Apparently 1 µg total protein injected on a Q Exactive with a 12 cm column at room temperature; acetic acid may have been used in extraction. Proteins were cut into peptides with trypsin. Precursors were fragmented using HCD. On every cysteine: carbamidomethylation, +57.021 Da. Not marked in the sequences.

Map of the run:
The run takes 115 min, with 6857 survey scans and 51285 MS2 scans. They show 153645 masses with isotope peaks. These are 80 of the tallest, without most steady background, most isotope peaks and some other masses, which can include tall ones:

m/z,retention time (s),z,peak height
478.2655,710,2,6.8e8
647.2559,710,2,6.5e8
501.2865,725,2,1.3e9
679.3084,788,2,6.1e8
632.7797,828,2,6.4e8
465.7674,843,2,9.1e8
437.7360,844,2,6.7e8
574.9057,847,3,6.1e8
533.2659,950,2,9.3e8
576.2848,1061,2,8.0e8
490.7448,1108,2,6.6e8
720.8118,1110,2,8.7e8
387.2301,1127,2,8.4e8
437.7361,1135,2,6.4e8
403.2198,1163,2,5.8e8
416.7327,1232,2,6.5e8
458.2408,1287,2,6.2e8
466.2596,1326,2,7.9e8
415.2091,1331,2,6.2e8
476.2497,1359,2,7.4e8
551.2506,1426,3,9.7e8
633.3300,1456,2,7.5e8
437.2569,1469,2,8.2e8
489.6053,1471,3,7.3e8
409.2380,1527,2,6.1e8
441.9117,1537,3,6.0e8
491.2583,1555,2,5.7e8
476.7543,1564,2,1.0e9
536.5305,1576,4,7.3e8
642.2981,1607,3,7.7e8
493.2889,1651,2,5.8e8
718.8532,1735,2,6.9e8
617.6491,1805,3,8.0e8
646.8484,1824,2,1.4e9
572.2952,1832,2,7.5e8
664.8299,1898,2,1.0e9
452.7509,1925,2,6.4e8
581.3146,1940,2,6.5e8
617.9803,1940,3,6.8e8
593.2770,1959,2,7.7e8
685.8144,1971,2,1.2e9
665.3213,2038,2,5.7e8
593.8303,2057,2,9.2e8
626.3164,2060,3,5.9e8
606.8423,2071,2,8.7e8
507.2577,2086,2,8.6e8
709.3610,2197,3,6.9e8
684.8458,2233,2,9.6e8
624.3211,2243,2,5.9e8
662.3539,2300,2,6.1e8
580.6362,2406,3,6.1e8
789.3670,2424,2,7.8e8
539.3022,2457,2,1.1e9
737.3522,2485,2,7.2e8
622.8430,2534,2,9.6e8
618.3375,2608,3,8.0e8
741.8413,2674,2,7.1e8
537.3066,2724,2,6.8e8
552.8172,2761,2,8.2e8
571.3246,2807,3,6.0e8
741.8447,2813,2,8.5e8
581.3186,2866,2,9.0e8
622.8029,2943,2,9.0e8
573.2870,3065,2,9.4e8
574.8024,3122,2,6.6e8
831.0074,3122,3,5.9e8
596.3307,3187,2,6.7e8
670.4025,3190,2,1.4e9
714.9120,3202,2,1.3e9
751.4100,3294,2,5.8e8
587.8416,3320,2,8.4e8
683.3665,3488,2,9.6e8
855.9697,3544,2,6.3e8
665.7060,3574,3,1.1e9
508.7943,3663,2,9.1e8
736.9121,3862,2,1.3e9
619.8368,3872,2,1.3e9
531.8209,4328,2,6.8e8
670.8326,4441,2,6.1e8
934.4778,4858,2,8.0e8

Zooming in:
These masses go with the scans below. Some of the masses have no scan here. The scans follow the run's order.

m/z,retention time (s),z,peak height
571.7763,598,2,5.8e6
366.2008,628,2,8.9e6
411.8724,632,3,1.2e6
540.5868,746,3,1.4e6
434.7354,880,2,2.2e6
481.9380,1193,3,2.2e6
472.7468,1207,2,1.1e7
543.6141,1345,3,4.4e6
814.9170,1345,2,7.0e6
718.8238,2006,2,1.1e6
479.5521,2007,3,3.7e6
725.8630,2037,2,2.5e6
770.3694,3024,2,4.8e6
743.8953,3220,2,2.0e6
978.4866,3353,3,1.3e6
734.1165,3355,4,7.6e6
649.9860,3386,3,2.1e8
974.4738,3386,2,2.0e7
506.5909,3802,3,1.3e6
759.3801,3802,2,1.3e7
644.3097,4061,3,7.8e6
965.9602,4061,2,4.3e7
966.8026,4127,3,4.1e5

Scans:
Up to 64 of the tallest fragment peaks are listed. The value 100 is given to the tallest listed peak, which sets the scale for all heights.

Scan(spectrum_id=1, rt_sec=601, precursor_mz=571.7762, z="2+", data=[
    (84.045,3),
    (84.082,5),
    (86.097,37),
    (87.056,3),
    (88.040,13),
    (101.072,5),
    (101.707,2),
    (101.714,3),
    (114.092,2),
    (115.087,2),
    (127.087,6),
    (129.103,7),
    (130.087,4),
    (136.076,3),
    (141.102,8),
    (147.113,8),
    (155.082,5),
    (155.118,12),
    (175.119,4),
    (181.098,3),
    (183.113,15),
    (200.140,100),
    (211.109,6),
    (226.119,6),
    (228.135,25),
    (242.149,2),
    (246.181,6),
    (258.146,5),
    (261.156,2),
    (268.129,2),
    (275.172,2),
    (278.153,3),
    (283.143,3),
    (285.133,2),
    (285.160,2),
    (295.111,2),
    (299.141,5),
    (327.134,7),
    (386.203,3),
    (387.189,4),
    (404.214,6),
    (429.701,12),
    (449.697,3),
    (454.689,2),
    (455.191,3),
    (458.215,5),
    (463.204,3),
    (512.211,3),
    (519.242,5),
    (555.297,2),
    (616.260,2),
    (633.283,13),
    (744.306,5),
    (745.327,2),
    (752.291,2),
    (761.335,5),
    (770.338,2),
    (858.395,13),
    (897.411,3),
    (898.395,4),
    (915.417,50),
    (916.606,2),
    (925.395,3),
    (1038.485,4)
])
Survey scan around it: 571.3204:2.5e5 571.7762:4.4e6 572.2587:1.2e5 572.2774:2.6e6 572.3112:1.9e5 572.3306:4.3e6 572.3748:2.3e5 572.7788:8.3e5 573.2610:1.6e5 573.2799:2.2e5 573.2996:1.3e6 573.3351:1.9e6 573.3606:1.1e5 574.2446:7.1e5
Suggested sequence: NIGPQNDQEK
Match confidence: 99%
Fragment assignments: a2 at 200.14; y8 at 915.42; imm. L/I at 86.10; b2 at 228.14; y7 at 858.40; y5 at 633.28; imm. D at 88.04; y7²⁺ at 429.70; y1 at 147.11; y1-H2O at 129.10; b2-NH3 at 211.11; int GP-CO at 127.09; y3 at 404.21; int PQ at 226.12; y8²⁺ at 458.22; int GP at 155.08; imm. Q at 101.07; imm. K-NH3 at 84.08; y2-H2O at 258.15; y4 at 519.24; y3-NH3 at 387.19; y1-NH3 at 130.09; y8-NH3 at 898.40; imm. E-H2O at 84.05; y8-NH3²⁺ at 449.70; int PQND at 455.19; y3-H2O at 386.20; a1 at 87.06; y8-H2O at 897.41; b3-NH3 at 268.13; y5-NH3 at 616.26; b3 at 285.16

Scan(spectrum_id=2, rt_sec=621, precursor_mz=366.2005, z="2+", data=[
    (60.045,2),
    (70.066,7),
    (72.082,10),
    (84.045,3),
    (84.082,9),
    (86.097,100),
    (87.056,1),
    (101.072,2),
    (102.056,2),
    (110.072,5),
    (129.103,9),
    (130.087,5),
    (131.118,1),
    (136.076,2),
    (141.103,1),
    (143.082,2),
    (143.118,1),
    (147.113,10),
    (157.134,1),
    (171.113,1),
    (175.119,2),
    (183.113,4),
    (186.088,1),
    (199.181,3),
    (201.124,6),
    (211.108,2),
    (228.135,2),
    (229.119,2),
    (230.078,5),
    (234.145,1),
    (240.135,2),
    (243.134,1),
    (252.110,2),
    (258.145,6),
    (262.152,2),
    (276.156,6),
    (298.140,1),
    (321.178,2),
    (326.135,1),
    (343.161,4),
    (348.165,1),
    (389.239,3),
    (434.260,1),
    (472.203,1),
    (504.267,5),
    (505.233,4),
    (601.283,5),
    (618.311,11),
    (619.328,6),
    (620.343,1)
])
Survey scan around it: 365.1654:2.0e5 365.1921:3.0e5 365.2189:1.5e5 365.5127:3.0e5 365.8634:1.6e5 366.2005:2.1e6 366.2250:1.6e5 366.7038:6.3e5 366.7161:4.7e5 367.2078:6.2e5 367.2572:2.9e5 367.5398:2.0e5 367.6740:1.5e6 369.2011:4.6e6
Suggested sequence: AAEAELK
Match confidence: 20%
Other possibilities: AEAALEK (prob. 5%)
Fragment assignments (first sequence): imm. L/I at 86.10; y1 at 147.11; y1-H2O at 129.10; imm. K-NH3 at 84.08; y1-NH3 at 130.09; b4 at 343.16; y3 at 389.24; imm. E-H2O at 84.05; b2 at 143.08; imm. E at 102.06; b5 at 472.20; int EL at 243.13

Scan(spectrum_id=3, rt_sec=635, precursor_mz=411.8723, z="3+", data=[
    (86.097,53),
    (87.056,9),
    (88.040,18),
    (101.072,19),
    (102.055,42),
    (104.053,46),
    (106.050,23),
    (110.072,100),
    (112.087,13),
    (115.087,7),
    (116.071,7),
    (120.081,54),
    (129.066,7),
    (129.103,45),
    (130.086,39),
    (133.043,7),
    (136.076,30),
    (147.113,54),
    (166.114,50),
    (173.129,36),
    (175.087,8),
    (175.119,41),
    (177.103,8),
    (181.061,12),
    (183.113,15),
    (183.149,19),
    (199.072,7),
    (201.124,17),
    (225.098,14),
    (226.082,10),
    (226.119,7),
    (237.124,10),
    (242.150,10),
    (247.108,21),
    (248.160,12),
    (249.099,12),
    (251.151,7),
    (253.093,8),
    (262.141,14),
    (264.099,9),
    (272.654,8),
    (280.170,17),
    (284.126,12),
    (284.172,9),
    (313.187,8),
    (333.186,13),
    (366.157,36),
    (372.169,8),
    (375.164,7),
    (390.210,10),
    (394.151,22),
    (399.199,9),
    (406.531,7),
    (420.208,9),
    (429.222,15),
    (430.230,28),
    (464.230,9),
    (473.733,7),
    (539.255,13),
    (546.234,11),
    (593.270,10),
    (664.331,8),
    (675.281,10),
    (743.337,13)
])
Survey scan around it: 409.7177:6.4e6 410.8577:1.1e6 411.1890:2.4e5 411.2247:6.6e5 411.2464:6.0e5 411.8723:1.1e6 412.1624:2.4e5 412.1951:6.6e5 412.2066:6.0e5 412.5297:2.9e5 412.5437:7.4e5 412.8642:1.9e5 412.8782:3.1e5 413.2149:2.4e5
Suggested sequence: MREEELDRR
Match confidence: 98%
Fragment assignments: imm. L/I at 86.10; y2²⁺ at 166.11; imm. M at 104.05; imm. E at 102.06; y1 at 175.12; imm. D at 88.04; y4²⁺ at 280.17; y3-NH3 at 429.22; imm. R-NH3 at 112.09; b4 at 546.23; b5 at 675.28; y7²⁺ at 473.73

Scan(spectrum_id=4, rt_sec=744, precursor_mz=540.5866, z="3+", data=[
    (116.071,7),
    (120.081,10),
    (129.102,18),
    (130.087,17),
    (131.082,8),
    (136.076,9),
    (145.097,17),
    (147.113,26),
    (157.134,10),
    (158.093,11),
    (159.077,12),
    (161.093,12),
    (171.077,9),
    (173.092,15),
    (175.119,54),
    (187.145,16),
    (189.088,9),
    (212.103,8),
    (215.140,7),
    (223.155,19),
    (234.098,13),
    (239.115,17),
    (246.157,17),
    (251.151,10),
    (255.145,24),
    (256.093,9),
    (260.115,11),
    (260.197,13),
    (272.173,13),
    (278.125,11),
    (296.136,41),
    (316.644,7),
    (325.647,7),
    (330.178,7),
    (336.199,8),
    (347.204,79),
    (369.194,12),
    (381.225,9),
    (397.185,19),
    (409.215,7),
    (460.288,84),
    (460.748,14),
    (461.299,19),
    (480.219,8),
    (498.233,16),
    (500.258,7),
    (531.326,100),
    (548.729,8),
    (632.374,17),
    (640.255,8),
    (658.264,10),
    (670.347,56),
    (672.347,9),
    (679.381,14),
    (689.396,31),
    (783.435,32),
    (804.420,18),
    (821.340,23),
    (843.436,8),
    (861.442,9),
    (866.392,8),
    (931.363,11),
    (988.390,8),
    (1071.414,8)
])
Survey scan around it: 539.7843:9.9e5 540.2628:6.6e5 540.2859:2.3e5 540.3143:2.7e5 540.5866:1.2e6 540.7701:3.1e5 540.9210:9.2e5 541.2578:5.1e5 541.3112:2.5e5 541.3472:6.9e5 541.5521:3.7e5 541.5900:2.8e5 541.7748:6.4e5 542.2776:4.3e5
Suggested sequence: TSAHTCTGDGTALTAR
Match confidence: 99%
Fragment assignments: y5 at 531.33; y4 at 460.29; y3 at 347.20; y1 at 175.12; int SAH at 296.14; y7 at 689.40; b4 at 397.19; y8 at 804.42; y6 at 632.37; int TA-CO at 145.10; int HT at 239.12; y2 at 246.16; int LT-CO at 187.15; b5 at 498.23; int TA at 173.09; int SA at 159.08; a2 at 161.09; y1-NH3 at 158.09; b9 at 931.36; int SAH-H2O at 278.13; b6 at 658.26; b2 at 189.09; y9 at 861.44; b2-H2O at 171.08; b10 at 988.39; b6-H2O at 640.26; y9-H2O at 843.44; y7-H2O²⁺ at 336.20; b11-H2O at 1071.41; b5-H2O at 480.22; int SA-CO at 131.08; y3-NH3 at 330.18; int LT at 215.14

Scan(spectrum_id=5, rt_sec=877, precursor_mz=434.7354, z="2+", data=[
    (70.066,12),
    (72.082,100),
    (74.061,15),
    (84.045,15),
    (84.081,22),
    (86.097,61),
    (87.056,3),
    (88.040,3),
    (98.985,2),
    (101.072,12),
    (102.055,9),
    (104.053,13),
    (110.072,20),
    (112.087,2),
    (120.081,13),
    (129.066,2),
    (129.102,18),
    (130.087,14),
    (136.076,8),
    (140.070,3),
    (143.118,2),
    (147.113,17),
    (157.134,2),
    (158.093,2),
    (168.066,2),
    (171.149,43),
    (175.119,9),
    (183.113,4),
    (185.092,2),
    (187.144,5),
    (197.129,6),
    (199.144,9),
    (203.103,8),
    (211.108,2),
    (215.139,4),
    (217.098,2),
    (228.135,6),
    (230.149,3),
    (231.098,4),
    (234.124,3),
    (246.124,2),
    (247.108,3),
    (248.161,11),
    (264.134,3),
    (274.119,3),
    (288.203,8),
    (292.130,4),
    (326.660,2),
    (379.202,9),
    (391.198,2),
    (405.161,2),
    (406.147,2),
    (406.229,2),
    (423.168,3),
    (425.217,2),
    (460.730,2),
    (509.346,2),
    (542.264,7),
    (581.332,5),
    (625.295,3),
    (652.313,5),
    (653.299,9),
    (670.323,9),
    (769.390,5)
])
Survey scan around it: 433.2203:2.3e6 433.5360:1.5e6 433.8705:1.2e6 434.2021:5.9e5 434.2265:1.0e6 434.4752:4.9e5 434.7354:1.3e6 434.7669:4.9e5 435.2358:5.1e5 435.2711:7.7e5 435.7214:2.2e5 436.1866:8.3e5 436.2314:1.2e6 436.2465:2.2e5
Suggested sequence: VVQYMTK
Match confidence: 99%
Fragment assignments: imm. V at 72.08; a2 at 171.15; imm. K-NH3 at 84.08; y1-H2O at 129.10; y1 at 147.11; imm. T at 74.06; imm. Q-NH3 at 84.05; y1-NH3 at 130.09; imm. M at 104.05; imm. Q at 101.07; y2 at 248.16; y5-NH3 at 653.30; y3 at 379.20; b2 at 199.14; y5 at 670.32; imm. Y at 136.08; y4 at 542.26; int VQ at 228.14; y5-H2O at 652.31; y6 at 769.39; int QY at 292.13; int QYM at 423.17; int QY-CO at 264.13; y2-H2O at 230.15; int VQY at 391.20; y5-H2O²⁺ at 326.66

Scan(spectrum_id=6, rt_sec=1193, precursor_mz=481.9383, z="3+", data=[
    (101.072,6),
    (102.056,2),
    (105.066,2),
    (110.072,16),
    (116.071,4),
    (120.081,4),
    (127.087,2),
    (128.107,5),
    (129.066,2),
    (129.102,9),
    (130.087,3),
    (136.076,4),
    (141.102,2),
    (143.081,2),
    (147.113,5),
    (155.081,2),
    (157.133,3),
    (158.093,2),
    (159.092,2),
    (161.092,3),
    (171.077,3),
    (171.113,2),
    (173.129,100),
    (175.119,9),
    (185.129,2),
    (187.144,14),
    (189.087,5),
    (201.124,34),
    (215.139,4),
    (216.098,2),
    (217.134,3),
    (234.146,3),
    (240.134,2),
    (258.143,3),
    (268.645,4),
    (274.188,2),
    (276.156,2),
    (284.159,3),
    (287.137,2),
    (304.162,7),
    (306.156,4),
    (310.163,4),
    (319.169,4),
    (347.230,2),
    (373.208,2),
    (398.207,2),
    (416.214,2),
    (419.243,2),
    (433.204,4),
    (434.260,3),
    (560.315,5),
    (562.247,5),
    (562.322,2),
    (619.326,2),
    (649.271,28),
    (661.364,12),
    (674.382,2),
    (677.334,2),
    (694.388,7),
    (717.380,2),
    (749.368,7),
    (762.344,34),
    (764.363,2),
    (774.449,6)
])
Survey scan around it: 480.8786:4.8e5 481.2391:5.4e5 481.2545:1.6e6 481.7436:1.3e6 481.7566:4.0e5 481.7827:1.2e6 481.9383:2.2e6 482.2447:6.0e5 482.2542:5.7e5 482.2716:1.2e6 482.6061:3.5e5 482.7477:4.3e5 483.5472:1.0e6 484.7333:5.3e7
Suggested sequence: PTSLHTIPAHIEK
Match confidence: 65%
Fragment assignments: imm. H at 110.07; y1-H2O at 129.10; y6 at 694.39; y1 at 147.11; b6²⁺ at 319.17; b5²⁺ at 268.65; b6-H2O²⁺ at 310.16; y1-NH3 at 130.09; a3 at 258.14; b6-H2O at 619.33; imm. E at 102.06; a2 at 171.11; y2 at 276.16

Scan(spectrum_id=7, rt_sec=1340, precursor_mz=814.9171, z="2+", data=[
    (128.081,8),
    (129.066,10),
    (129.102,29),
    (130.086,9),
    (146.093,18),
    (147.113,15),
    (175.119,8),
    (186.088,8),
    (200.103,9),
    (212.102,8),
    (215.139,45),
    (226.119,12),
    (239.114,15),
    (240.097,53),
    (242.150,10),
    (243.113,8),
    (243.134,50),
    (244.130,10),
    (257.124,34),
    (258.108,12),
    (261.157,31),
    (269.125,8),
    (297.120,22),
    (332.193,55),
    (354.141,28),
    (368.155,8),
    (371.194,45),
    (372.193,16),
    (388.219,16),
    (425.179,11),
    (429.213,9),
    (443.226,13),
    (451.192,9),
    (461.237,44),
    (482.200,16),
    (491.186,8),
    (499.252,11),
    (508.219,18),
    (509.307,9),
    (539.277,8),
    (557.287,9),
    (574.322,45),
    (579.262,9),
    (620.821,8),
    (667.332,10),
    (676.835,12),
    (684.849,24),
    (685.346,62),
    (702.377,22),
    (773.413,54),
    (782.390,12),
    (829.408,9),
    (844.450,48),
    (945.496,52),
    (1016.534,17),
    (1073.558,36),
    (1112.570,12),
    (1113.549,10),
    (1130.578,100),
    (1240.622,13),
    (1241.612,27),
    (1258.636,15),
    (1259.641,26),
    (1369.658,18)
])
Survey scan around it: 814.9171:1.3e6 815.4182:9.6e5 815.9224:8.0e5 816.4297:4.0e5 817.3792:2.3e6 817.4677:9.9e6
Suggested sequence: LEQQGGATAAQLEANK
Match confidence: 99%
Fragment assignments: y12 at 1130.58; y6-NH3 at 685.35; y3 at 332.19; y7 at 773.41; int EQ-H2O at 240.10; y9 at 945.50; b2 at 243.13; y8 at 844.45; a2 at 215.14; y5 at 574.32; b3 at 371.19; y4 at 461.24; y11 at 1073.56; int QQ at 257.12; y2 at 261.16; y1-H2O at 129.10; y13-NH3 at 1241.61; y14-H2O²⁺ at 684.85; y6 at 702.38; y14-NH3 at 1369.66; y10 at 1016.53; y1 at 147.11; y13 at 1258.64; y13-H2O at 1240.62; y4-H2O at 443.23; y12-H2O at 1112.57; int EQ at 258.11; b4 at 499.25; int GA at 129.07; y2-NH3 at 244.13; int QL at 242.15; y12-NH3 at 1113.55; y1-NH3 at 130.09; int AQ at 200.10; y5-NH3 at 557.29; y13-H2O²⁺ at 620.82; int QG at 186.09

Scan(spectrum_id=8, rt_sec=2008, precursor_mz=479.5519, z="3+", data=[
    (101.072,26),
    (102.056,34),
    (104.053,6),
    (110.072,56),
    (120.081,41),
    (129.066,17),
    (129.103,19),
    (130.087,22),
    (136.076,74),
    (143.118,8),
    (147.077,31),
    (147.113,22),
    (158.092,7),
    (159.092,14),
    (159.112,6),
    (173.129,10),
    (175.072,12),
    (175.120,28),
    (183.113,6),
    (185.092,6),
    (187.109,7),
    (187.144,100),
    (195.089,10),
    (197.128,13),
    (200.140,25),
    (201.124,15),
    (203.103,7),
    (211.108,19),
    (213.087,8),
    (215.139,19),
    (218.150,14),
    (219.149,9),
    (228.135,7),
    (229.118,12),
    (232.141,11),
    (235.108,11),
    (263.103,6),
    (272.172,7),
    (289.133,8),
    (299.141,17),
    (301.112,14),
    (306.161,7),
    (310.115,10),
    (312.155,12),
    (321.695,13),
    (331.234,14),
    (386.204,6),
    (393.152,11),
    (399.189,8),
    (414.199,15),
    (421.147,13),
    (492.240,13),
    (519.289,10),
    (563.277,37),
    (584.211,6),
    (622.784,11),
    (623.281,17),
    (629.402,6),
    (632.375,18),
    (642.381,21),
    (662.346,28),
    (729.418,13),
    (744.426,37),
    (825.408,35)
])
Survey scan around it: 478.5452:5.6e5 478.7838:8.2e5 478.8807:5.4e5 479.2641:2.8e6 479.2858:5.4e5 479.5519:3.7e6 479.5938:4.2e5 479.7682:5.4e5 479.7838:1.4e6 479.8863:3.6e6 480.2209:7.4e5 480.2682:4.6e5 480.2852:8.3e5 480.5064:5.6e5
Suggested sequence: SSQDGHYVAWMR
Match confidence: 99%
Fragment assignments: imm. Y at 136.08; imm. H at 110.07; y4 at 563.28; y6 at 825.41; a2 at 147.08; y1 at 175.12; y5 at 662.35; imm. Q at 101.07; y10-NH3²⁺ at 623.28; imm. W at 159.09; y3 at 492.24; b2 at 175.07; y10-H2O²⁺ at 622.78; int DGH at 310.12; y2-NH3 at 289.13; y2 at 306.16; y1-NH3 at 158.09; imm. M at 104.05

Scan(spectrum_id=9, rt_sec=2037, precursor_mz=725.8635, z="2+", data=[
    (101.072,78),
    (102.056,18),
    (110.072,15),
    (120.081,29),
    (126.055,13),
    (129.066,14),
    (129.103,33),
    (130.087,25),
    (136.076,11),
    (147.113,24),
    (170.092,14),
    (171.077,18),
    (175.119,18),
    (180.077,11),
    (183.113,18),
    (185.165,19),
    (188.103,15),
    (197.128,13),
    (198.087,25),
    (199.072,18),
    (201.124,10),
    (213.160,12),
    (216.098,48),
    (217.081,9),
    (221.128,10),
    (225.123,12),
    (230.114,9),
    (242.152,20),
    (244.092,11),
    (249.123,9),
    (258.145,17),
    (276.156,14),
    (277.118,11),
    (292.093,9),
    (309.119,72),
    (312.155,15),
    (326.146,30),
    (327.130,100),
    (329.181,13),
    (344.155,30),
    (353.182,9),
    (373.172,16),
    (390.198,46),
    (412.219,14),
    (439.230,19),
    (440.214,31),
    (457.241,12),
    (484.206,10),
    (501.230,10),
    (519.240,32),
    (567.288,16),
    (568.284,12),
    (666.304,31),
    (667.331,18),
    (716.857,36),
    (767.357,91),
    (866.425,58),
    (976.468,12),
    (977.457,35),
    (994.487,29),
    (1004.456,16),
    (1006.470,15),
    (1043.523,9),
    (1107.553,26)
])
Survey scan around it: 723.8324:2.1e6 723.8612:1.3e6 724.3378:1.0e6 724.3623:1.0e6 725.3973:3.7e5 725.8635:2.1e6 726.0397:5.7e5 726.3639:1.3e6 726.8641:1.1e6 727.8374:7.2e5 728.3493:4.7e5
Suggested sequence: QSQLQVTFENEK
Match confidence: 99%
Fragment assignments: b3-NH3 at 327.13; y6 at 767.36; a1 at 101.07; y7 at 866.43; b2 at 216.10; y3 at 390.20; precursor-H2O²⁺ at 716.86; y8-NH3 at 977.46; y1-H2O at 129.10; y4 at 519.24; y5 at 666.30; b4-NH3 at 440.21; b3-H2O at 326.15; b3 at 344.16; y8 at 994.49; imm. F at 120.08; b2-H2O at 198.09; y1-NH3 at 130.09; y1 at 147.11; int QL at 242.15; b4-H2O at 439.23; int VT-H2O at 183.11; b2-NH3 at 199.07; imm. E at 102.06; y2-H2O at 258.15; y3-NH3 at 373.17; b5-H2O at 567.29; a2 at 188.10; y2 at 276.16; int SQL at 329.18; y8-H2O at 976.47; b4 at 457.24; int EN at 244.09; int FE at 277.12; int VT at 201.12; int TF-CO at 221.13; y4-H2O at 501.23; b9-H2O at 1043.52; int TF at 249.12

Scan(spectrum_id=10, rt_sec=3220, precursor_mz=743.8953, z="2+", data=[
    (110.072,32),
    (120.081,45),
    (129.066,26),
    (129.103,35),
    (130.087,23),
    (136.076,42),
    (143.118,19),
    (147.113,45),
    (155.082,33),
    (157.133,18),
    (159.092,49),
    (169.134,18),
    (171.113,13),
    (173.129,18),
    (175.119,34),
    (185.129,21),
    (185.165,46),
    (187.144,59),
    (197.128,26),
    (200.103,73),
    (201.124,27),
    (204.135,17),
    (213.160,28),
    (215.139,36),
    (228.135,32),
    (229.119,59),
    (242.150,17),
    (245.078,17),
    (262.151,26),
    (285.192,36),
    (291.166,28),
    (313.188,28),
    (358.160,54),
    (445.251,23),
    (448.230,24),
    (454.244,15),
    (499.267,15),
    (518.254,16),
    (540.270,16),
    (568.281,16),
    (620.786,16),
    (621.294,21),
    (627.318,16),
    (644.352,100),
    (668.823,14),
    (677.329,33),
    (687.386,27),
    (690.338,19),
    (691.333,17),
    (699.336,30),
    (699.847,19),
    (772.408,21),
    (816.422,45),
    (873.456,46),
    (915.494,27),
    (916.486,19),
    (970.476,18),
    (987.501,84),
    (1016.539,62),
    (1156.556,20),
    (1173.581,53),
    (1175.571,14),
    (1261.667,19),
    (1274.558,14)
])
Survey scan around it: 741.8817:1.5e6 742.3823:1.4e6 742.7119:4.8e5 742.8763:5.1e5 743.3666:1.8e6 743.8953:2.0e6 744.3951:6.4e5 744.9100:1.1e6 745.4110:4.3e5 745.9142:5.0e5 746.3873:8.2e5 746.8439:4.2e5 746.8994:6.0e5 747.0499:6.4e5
Suggested sequence: IDEITVELEAAQR
Match confidence: 99%
Fragment assignments: y9 at 1016.54; b2 at 229.12; b3 at 358.16; y7 at 816.42; y1 at 175.12; y6 at 687.39; y8 at 915.49; a2 at 201.12; y4 at 445.25
Apparently also in the isolation window: AGALWNTQPVWSR/2 at m/z 743.39, with b2 at 129.07; b3 at 200.10; y2 at 262.15; b4 at 313.19; y3 at 448.23; b5 at 499.27; y5 at 644.35; y6 at 772.41; y7 at 873.46; y8 at 987.50; y9 at 1173.58

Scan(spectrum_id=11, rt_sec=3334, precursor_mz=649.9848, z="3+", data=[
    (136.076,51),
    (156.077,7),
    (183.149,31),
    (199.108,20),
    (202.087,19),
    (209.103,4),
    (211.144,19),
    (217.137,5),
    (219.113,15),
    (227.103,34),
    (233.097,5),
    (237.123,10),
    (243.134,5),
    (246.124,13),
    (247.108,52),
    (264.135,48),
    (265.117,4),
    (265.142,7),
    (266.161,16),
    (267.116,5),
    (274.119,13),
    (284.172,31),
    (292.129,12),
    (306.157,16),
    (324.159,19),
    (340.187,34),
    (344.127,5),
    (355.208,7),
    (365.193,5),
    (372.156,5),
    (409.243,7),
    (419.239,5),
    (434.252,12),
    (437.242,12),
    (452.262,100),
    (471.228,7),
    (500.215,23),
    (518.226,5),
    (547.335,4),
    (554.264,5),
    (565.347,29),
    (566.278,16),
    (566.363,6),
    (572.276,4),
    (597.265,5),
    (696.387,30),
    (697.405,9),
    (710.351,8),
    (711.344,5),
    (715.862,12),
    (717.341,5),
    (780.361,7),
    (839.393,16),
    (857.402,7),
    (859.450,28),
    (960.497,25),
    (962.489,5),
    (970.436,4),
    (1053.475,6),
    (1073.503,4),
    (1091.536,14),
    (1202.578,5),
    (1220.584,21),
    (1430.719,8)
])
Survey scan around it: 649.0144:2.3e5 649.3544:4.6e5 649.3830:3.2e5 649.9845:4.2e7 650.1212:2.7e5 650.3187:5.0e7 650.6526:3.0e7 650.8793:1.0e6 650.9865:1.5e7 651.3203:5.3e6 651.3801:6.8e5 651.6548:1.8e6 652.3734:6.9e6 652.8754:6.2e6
Suggested sequence: QYPEPIEMTYMLPAHK
Match confidence: 99%
Fragment assignments: y4 at 452.26; int TY-H2O at 247.11; imm. Y at 136.08; a2 at 264.14; y6-NH3²⁺ at 340.19; int PE at 227.10; y2 at 284.17; int PI-CO at 183.15; y6 at 696.39; y5 at 565.35; y7 at 859.45; y8 at 960.50; b4-H2O at 500.22; y10 at 1220.58; int PE-CO at 199.11; int PI at 211.14; b7-H2O at 839.39; y2-H2O at 266.16; int PAH at 306.16; y9 at 1091.54; b2-H2O at 274.12; b2 at 292.13; int PEPI at 437.24; y4-H2O at 434.25; y12²⁺ at 715.86; int TY-CO at 237.12; b6-H2O at 710.35; y12 at 1430.72; int PIEM at 471.23; y3 at 355.21; b7 at 857.40; b3-NH3 at 372.16; int LPAH at 419.24; int MT at 233.10; y10-H2O at 1202.58; b5-H2O at 597.27; int IE at 243.13; b4 at 518.23; int PIEMT at 572.28; b8-H2O at 970.44; int TY at 265.12; int AH at 209.10

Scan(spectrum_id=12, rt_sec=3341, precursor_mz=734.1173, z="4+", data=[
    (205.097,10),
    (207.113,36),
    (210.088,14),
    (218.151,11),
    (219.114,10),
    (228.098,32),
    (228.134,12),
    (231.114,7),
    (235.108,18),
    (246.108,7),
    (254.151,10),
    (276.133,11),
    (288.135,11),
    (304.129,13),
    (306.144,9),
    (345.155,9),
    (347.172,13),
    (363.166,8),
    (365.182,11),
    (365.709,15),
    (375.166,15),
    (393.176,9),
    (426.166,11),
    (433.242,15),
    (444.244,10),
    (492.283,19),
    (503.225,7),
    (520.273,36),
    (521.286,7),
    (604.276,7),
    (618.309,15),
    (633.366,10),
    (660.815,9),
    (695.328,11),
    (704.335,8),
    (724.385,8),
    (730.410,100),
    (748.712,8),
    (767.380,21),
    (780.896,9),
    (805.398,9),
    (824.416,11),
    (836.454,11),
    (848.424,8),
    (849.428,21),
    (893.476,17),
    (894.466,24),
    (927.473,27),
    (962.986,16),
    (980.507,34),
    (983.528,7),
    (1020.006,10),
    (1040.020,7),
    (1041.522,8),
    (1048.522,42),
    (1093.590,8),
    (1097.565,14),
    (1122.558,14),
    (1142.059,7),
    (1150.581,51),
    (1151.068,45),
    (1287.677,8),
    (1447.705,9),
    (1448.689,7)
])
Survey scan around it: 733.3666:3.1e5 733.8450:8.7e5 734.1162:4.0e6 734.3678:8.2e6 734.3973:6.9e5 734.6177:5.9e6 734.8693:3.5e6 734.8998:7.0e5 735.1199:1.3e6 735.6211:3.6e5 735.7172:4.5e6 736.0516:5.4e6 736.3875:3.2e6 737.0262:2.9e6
Suggested sequence: ASSFAGIGFGNAGVHLCHGLSYPISSQAK
Match confidence: 99%
Fragment assignments: y7 at 730.41; y20²⁺ at 1048.52; int SF-CO at 207.11; y5 at 520.27; y9 at 980.51; b3-H2O at 228.10; y17²⁺ at 927.47; y22³⁺ at 767.38; y15²⁺ at 849.43; int SF at 235.11; y8 at 893.48; y18²⁺ at 962.99; y7²⁺ at 365.71; b4-H2O at 375.17; y4 at 433.24; int GIG at 228.13; int FAG at 276.13; a4 at 365.18; y2 at 218.15; int SFA-H2O at 288.14; int FA at 219.11; int GF at 205.10; y19²⁺ at 1020.01; int SFA at 306.14; y13 at 1447.71; b4 at 393.18; y14²⁺ at 780.90; b24³⁺ at 805.40; int SFAG at 363.17; y12 at 1287.68; y10 at 1093.59; b6-H2O at 503.23; b3 at 246.11

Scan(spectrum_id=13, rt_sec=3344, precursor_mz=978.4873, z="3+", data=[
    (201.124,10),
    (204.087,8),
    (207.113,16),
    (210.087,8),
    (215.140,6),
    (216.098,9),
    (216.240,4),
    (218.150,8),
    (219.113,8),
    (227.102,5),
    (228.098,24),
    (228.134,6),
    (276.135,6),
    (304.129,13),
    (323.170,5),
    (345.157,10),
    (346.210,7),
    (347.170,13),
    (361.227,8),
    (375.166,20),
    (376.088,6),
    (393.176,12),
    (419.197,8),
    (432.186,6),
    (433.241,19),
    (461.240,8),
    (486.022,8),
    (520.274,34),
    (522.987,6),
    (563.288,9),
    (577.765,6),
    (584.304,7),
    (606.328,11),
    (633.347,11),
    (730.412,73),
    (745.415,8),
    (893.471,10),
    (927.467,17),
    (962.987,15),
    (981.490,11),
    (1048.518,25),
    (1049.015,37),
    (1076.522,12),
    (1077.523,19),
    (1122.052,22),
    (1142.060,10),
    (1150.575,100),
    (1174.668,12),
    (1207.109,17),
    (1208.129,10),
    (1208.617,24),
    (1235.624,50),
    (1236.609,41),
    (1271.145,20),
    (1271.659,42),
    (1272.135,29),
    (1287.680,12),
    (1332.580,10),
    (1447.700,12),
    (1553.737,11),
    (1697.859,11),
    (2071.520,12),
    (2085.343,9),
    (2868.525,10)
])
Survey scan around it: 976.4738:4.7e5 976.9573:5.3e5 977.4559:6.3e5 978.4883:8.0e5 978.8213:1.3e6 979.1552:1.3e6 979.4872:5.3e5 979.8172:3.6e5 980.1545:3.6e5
Same neutral mass as scan 12, in a different charge state and at about the same time. Recurring here: scan 12's y5, y7, y8, y12, y13, y17²⁺, y18²⁺ and y20²⁺.
Suggested sequence: ASSFAGIGFGNAGVHLCHGLSYPISSQAK
Match confidence: 99%
Fragment assignments: y22²⁺ at 1150.58; y7 at 730.41; y24²⁺ at 1235.62; b14 at 1236.61; y20²⁺ M+1 at 1049.02; y5 at 520.27; y20²⁺ at 1048.52; b3-H2O at 228.10; y21²⁺ at 1122.05; y25²⁺ at 1271.15; b4-H2O at 375.17; y4 at 433.24; y23²⁺ at 1207.11; y17²⁺ at 927.47; y18²⁺ at 962.99; y12 at 1287.68; y13 at 1447.70; b4 at 393.18; y6 at 633.35; y15 at 1697.86; b23-H2O²⁺ at 1142.06; y2-NH3 at 201.12; y8 at 893.47; int SQ at 216.10; int LSYP at 461.24; y2 at 218.15; int FA at 219.11; int PISSQA at 584.30; y3 at 346.21; int FAG at 276.14; int GIG at 228.13

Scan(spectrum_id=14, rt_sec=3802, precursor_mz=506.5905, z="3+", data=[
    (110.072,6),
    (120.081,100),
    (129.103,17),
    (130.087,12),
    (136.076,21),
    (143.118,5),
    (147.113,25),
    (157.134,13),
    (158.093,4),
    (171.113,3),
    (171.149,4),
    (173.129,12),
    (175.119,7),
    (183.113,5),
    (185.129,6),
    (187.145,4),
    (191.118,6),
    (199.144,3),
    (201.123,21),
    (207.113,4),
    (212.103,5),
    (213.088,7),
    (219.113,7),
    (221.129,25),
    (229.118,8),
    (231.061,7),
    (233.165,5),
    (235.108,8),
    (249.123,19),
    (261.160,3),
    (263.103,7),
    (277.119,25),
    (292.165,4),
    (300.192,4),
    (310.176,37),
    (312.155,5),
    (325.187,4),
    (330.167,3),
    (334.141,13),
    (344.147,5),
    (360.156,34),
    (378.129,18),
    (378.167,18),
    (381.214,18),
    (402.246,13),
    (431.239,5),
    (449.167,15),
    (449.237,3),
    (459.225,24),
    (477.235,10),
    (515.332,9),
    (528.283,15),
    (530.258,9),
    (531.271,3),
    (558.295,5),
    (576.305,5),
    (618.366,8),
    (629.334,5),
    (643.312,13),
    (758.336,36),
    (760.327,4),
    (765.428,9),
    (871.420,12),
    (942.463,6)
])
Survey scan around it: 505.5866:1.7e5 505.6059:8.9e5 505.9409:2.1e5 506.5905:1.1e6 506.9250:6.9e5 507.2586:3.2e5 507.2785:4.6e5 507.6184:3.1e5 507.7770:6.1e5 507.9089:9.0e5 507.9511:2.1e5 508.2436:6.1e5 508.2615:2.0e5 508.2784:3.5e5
Suggested sequence: FETVVALDDFAYK
Match confidence: 99%
Fragment assignments: imm. F at 120.08; y2 at 310.18; y6 at 758.34; b3-H2O at 360.16; b2 at 277.12; y1 at 147.11; b4-H2O at 459.23; imm. Y at 136.08; int TV at 201.12; a2 at 249.12; b3 at 378.17; y3 at 381.21; int DDF at 378.13; y1-H2O at 129.10; int DDFA at 449.17; y4 at 528.28; int AL-CO at 157.13; y5 at 643.31; int DFA at 334.14; y1-NH3 at 130.09; y7 at 871.42; int TV-CO at 173.13; b4 at 477.24; int AY at 235.11; int LD at 229.12; int DF at 263.10; int FA at 219.11; int DD at 231.06; y8 at 942.46; int FA-CO at 191.12; int AL at 185.13; int ETV-H2O at 312.16; b5 at 576.31; int LDD at 344.15; b5-H2O at 558.30; int TV-H2O at 183.11; b6-H2O at 629.33; int VA-CO at 143.12; int TVV at 300.19; y2-H2O at 292.17; int VV-CO at 171.15; int AY-CO at 207.11; a4 at 449.24; int ETV at 330.17; int VV at 199.14; int VA at 171.11

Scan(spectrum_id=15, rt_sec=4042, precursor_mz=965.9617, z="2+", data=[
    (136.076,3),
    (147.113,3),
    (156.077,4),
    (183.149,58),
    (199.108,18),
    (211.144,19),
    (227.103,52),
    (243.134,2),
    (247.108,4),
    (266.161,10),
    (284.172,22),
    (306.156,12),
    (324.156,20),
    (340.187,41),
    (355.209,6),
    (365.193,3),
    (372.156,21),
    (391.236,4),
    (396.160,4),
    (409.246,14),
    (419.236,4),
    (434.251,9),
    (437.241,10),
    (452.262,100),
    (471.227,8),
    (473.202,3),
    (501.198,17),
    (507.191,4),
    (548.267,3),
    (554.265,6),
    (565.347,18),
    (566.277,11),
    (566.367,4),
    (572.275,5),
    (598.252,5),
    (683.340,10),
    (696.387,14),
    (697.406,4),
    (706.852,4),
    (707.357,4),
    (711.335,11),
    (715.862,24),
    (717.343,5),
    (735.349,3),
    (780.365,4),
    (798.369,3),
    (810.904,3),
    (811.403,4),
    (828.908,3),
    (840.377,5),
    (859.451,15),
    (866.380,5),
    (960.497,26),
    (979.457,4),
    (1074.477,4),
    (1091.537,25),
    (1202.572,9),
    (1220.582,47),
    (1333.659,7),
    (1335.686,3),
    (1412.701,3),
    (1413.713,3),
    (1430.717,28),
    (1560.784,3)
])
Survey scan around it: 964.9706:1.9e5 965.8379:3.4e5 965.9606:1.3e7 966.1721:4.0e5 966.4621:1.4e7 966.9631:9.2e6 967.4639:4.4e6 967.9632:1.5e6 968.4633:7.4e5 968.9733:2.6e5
Against scan 11, this peptide measures about 17.02 Da lighter. Shared peaks include that scan's y5, y6, y7, y8, y9, y10, y12 and y12²⁺. Shifted by that mass: scan 11's b4 to 501.20, b7 to 840.38.
Suggested sequence: (-17.03)-QYPEPIEMTYMLPAHK
Match confidence: 99%
Fragment assignments: y4 at 452.26; int PI-CO at 183.15; int PE at 227.10; y10 at 1220.58; int EPI at 340.19; y12 at 1430.72; y8 at 960.50; y9 at 1091.54; y12²⁺ at 715.86; y2 at 284.17; b3 at 372.16; int PEP at 324.16; int PI at 211.14; y5 at 565.35; int PE-CO at 199.11; b4 at 501.20; y7 at 859.45; y6 at 696.39; int PAH at 306.16; b6 at 711.34; y2-H2O at 266.16; a6 at 683.34; int PEPI at 437.24; y4-H2O at 434.25; y10-H2O at 1202.57; int PIEM at 471.23; y11 at 1333.66; y3 at 355.21; b7 at 840.38; int PIEMT at 572.28; b5 at 598.25; y12-H2O²⁺ M+1 at 707.36; y12-H2O²⁺ at 706.85; a2 at 247.11; int MTY at 396.16; y1 at 147.11; a4 at 473.20; imm. Y at 136.08; y14²⁺ at 828.91; y12-H2O M+1 at 1413.71; y12-H2O at 1412.70; int IE at 243.13

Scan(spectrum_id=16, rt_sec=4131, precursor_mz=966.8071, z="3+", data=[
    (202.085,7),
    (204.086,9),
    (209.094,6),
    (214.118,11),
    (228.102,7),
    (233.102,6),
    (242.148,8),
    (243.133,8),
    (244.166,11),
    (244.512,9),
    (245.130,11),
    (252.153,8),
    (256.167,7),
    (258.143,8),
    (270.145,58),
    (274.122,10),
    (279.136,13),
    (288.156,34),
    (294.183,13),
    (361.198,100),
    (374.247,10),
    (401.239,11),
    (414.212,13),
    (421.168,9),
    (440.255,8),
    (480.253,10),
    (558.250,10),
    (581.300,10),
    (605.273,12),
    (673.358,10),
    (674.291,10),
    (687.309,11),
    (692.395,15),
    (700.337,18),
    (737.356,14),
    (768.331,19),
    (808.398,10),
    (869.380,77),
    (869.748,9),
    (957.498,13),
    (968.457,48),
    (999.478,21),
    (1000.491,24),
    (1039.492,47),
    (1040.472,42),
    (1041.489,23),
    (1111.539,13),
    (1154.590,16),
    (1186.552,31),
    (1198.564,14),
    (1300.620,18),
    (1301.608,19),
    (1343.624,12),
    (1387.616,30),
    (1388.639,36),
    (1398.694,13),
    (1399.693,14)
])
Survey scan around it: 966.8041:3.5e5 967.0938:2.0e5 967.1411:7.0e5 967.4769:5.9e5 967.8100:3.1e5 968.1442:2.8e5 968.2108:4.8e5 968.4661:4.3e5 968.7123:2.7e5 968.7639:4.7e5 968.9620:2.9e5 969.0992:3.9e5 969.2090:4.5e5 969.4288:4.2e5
Suggested sequence: TSVISGLSVHSSQDISNFAVTYEDWR
Match confidence: 90%
Fragment assignments: y2 at 361.20; y6 at 869.38; b3-H2O at 270.15; y7 at 968.46; y8 at 1039.49; b3 at 288.16; y9 at 1186.55; y11 at 1387.62; y5 at 768.33; y10 at 1300.62; b14 M+1 at 1399.69; b14 at 1398.69; y4 at 605.27; b4 at 401.24; int ISG at 258.14

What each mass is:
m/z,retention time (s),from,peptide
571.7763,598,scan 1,NIGPQNDQEK
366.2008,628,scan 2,AAEAELK (only a guess)
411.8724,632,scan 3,MREEELDRR
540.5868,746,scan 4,TSAHTCTGDGTALTAR
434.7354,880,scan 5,VVQYMTK
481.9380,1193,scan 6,PTSLHTIPAHIEK (uncertain)
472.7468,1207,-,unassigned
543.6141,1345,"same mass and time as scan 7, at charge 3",LEQQGGATAAQLEANK
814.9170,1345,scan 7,LEQQGGATAAQLEANK
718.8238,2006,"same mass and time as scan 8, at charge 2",SSQDGHYVAWMR
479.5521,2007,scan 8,SSQDGHYVAWMR
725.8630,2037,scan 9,QSQLQVTFENEK
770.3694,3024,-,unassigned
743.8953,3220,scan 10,IDEITVELEAAQR
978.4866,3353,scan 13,ASSFAGIGFGNAGVHLCHGLSYPISSQAK
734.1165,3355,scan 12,ASSFAGIGFGNAGVHLCHGLSYPISSQAK
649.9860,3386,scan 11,QYPEPIEMTYMLPAHK
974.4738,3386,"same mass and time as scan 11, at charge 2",QYPEPIEMTYMLPAHK
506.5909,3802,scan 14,FETVVALDDFAYK
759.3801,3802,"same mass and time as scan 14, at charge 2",FETVVALDDFAYK
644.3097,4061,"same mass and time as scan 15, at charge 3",(-17.03)-QYPEPIEMTYMLPAHK
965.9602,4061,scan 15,(-17.03)-QYPEPIEMTYMLPAHK
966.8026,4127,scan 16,TSVISGLSVHSSQDISNFAVTYEDWR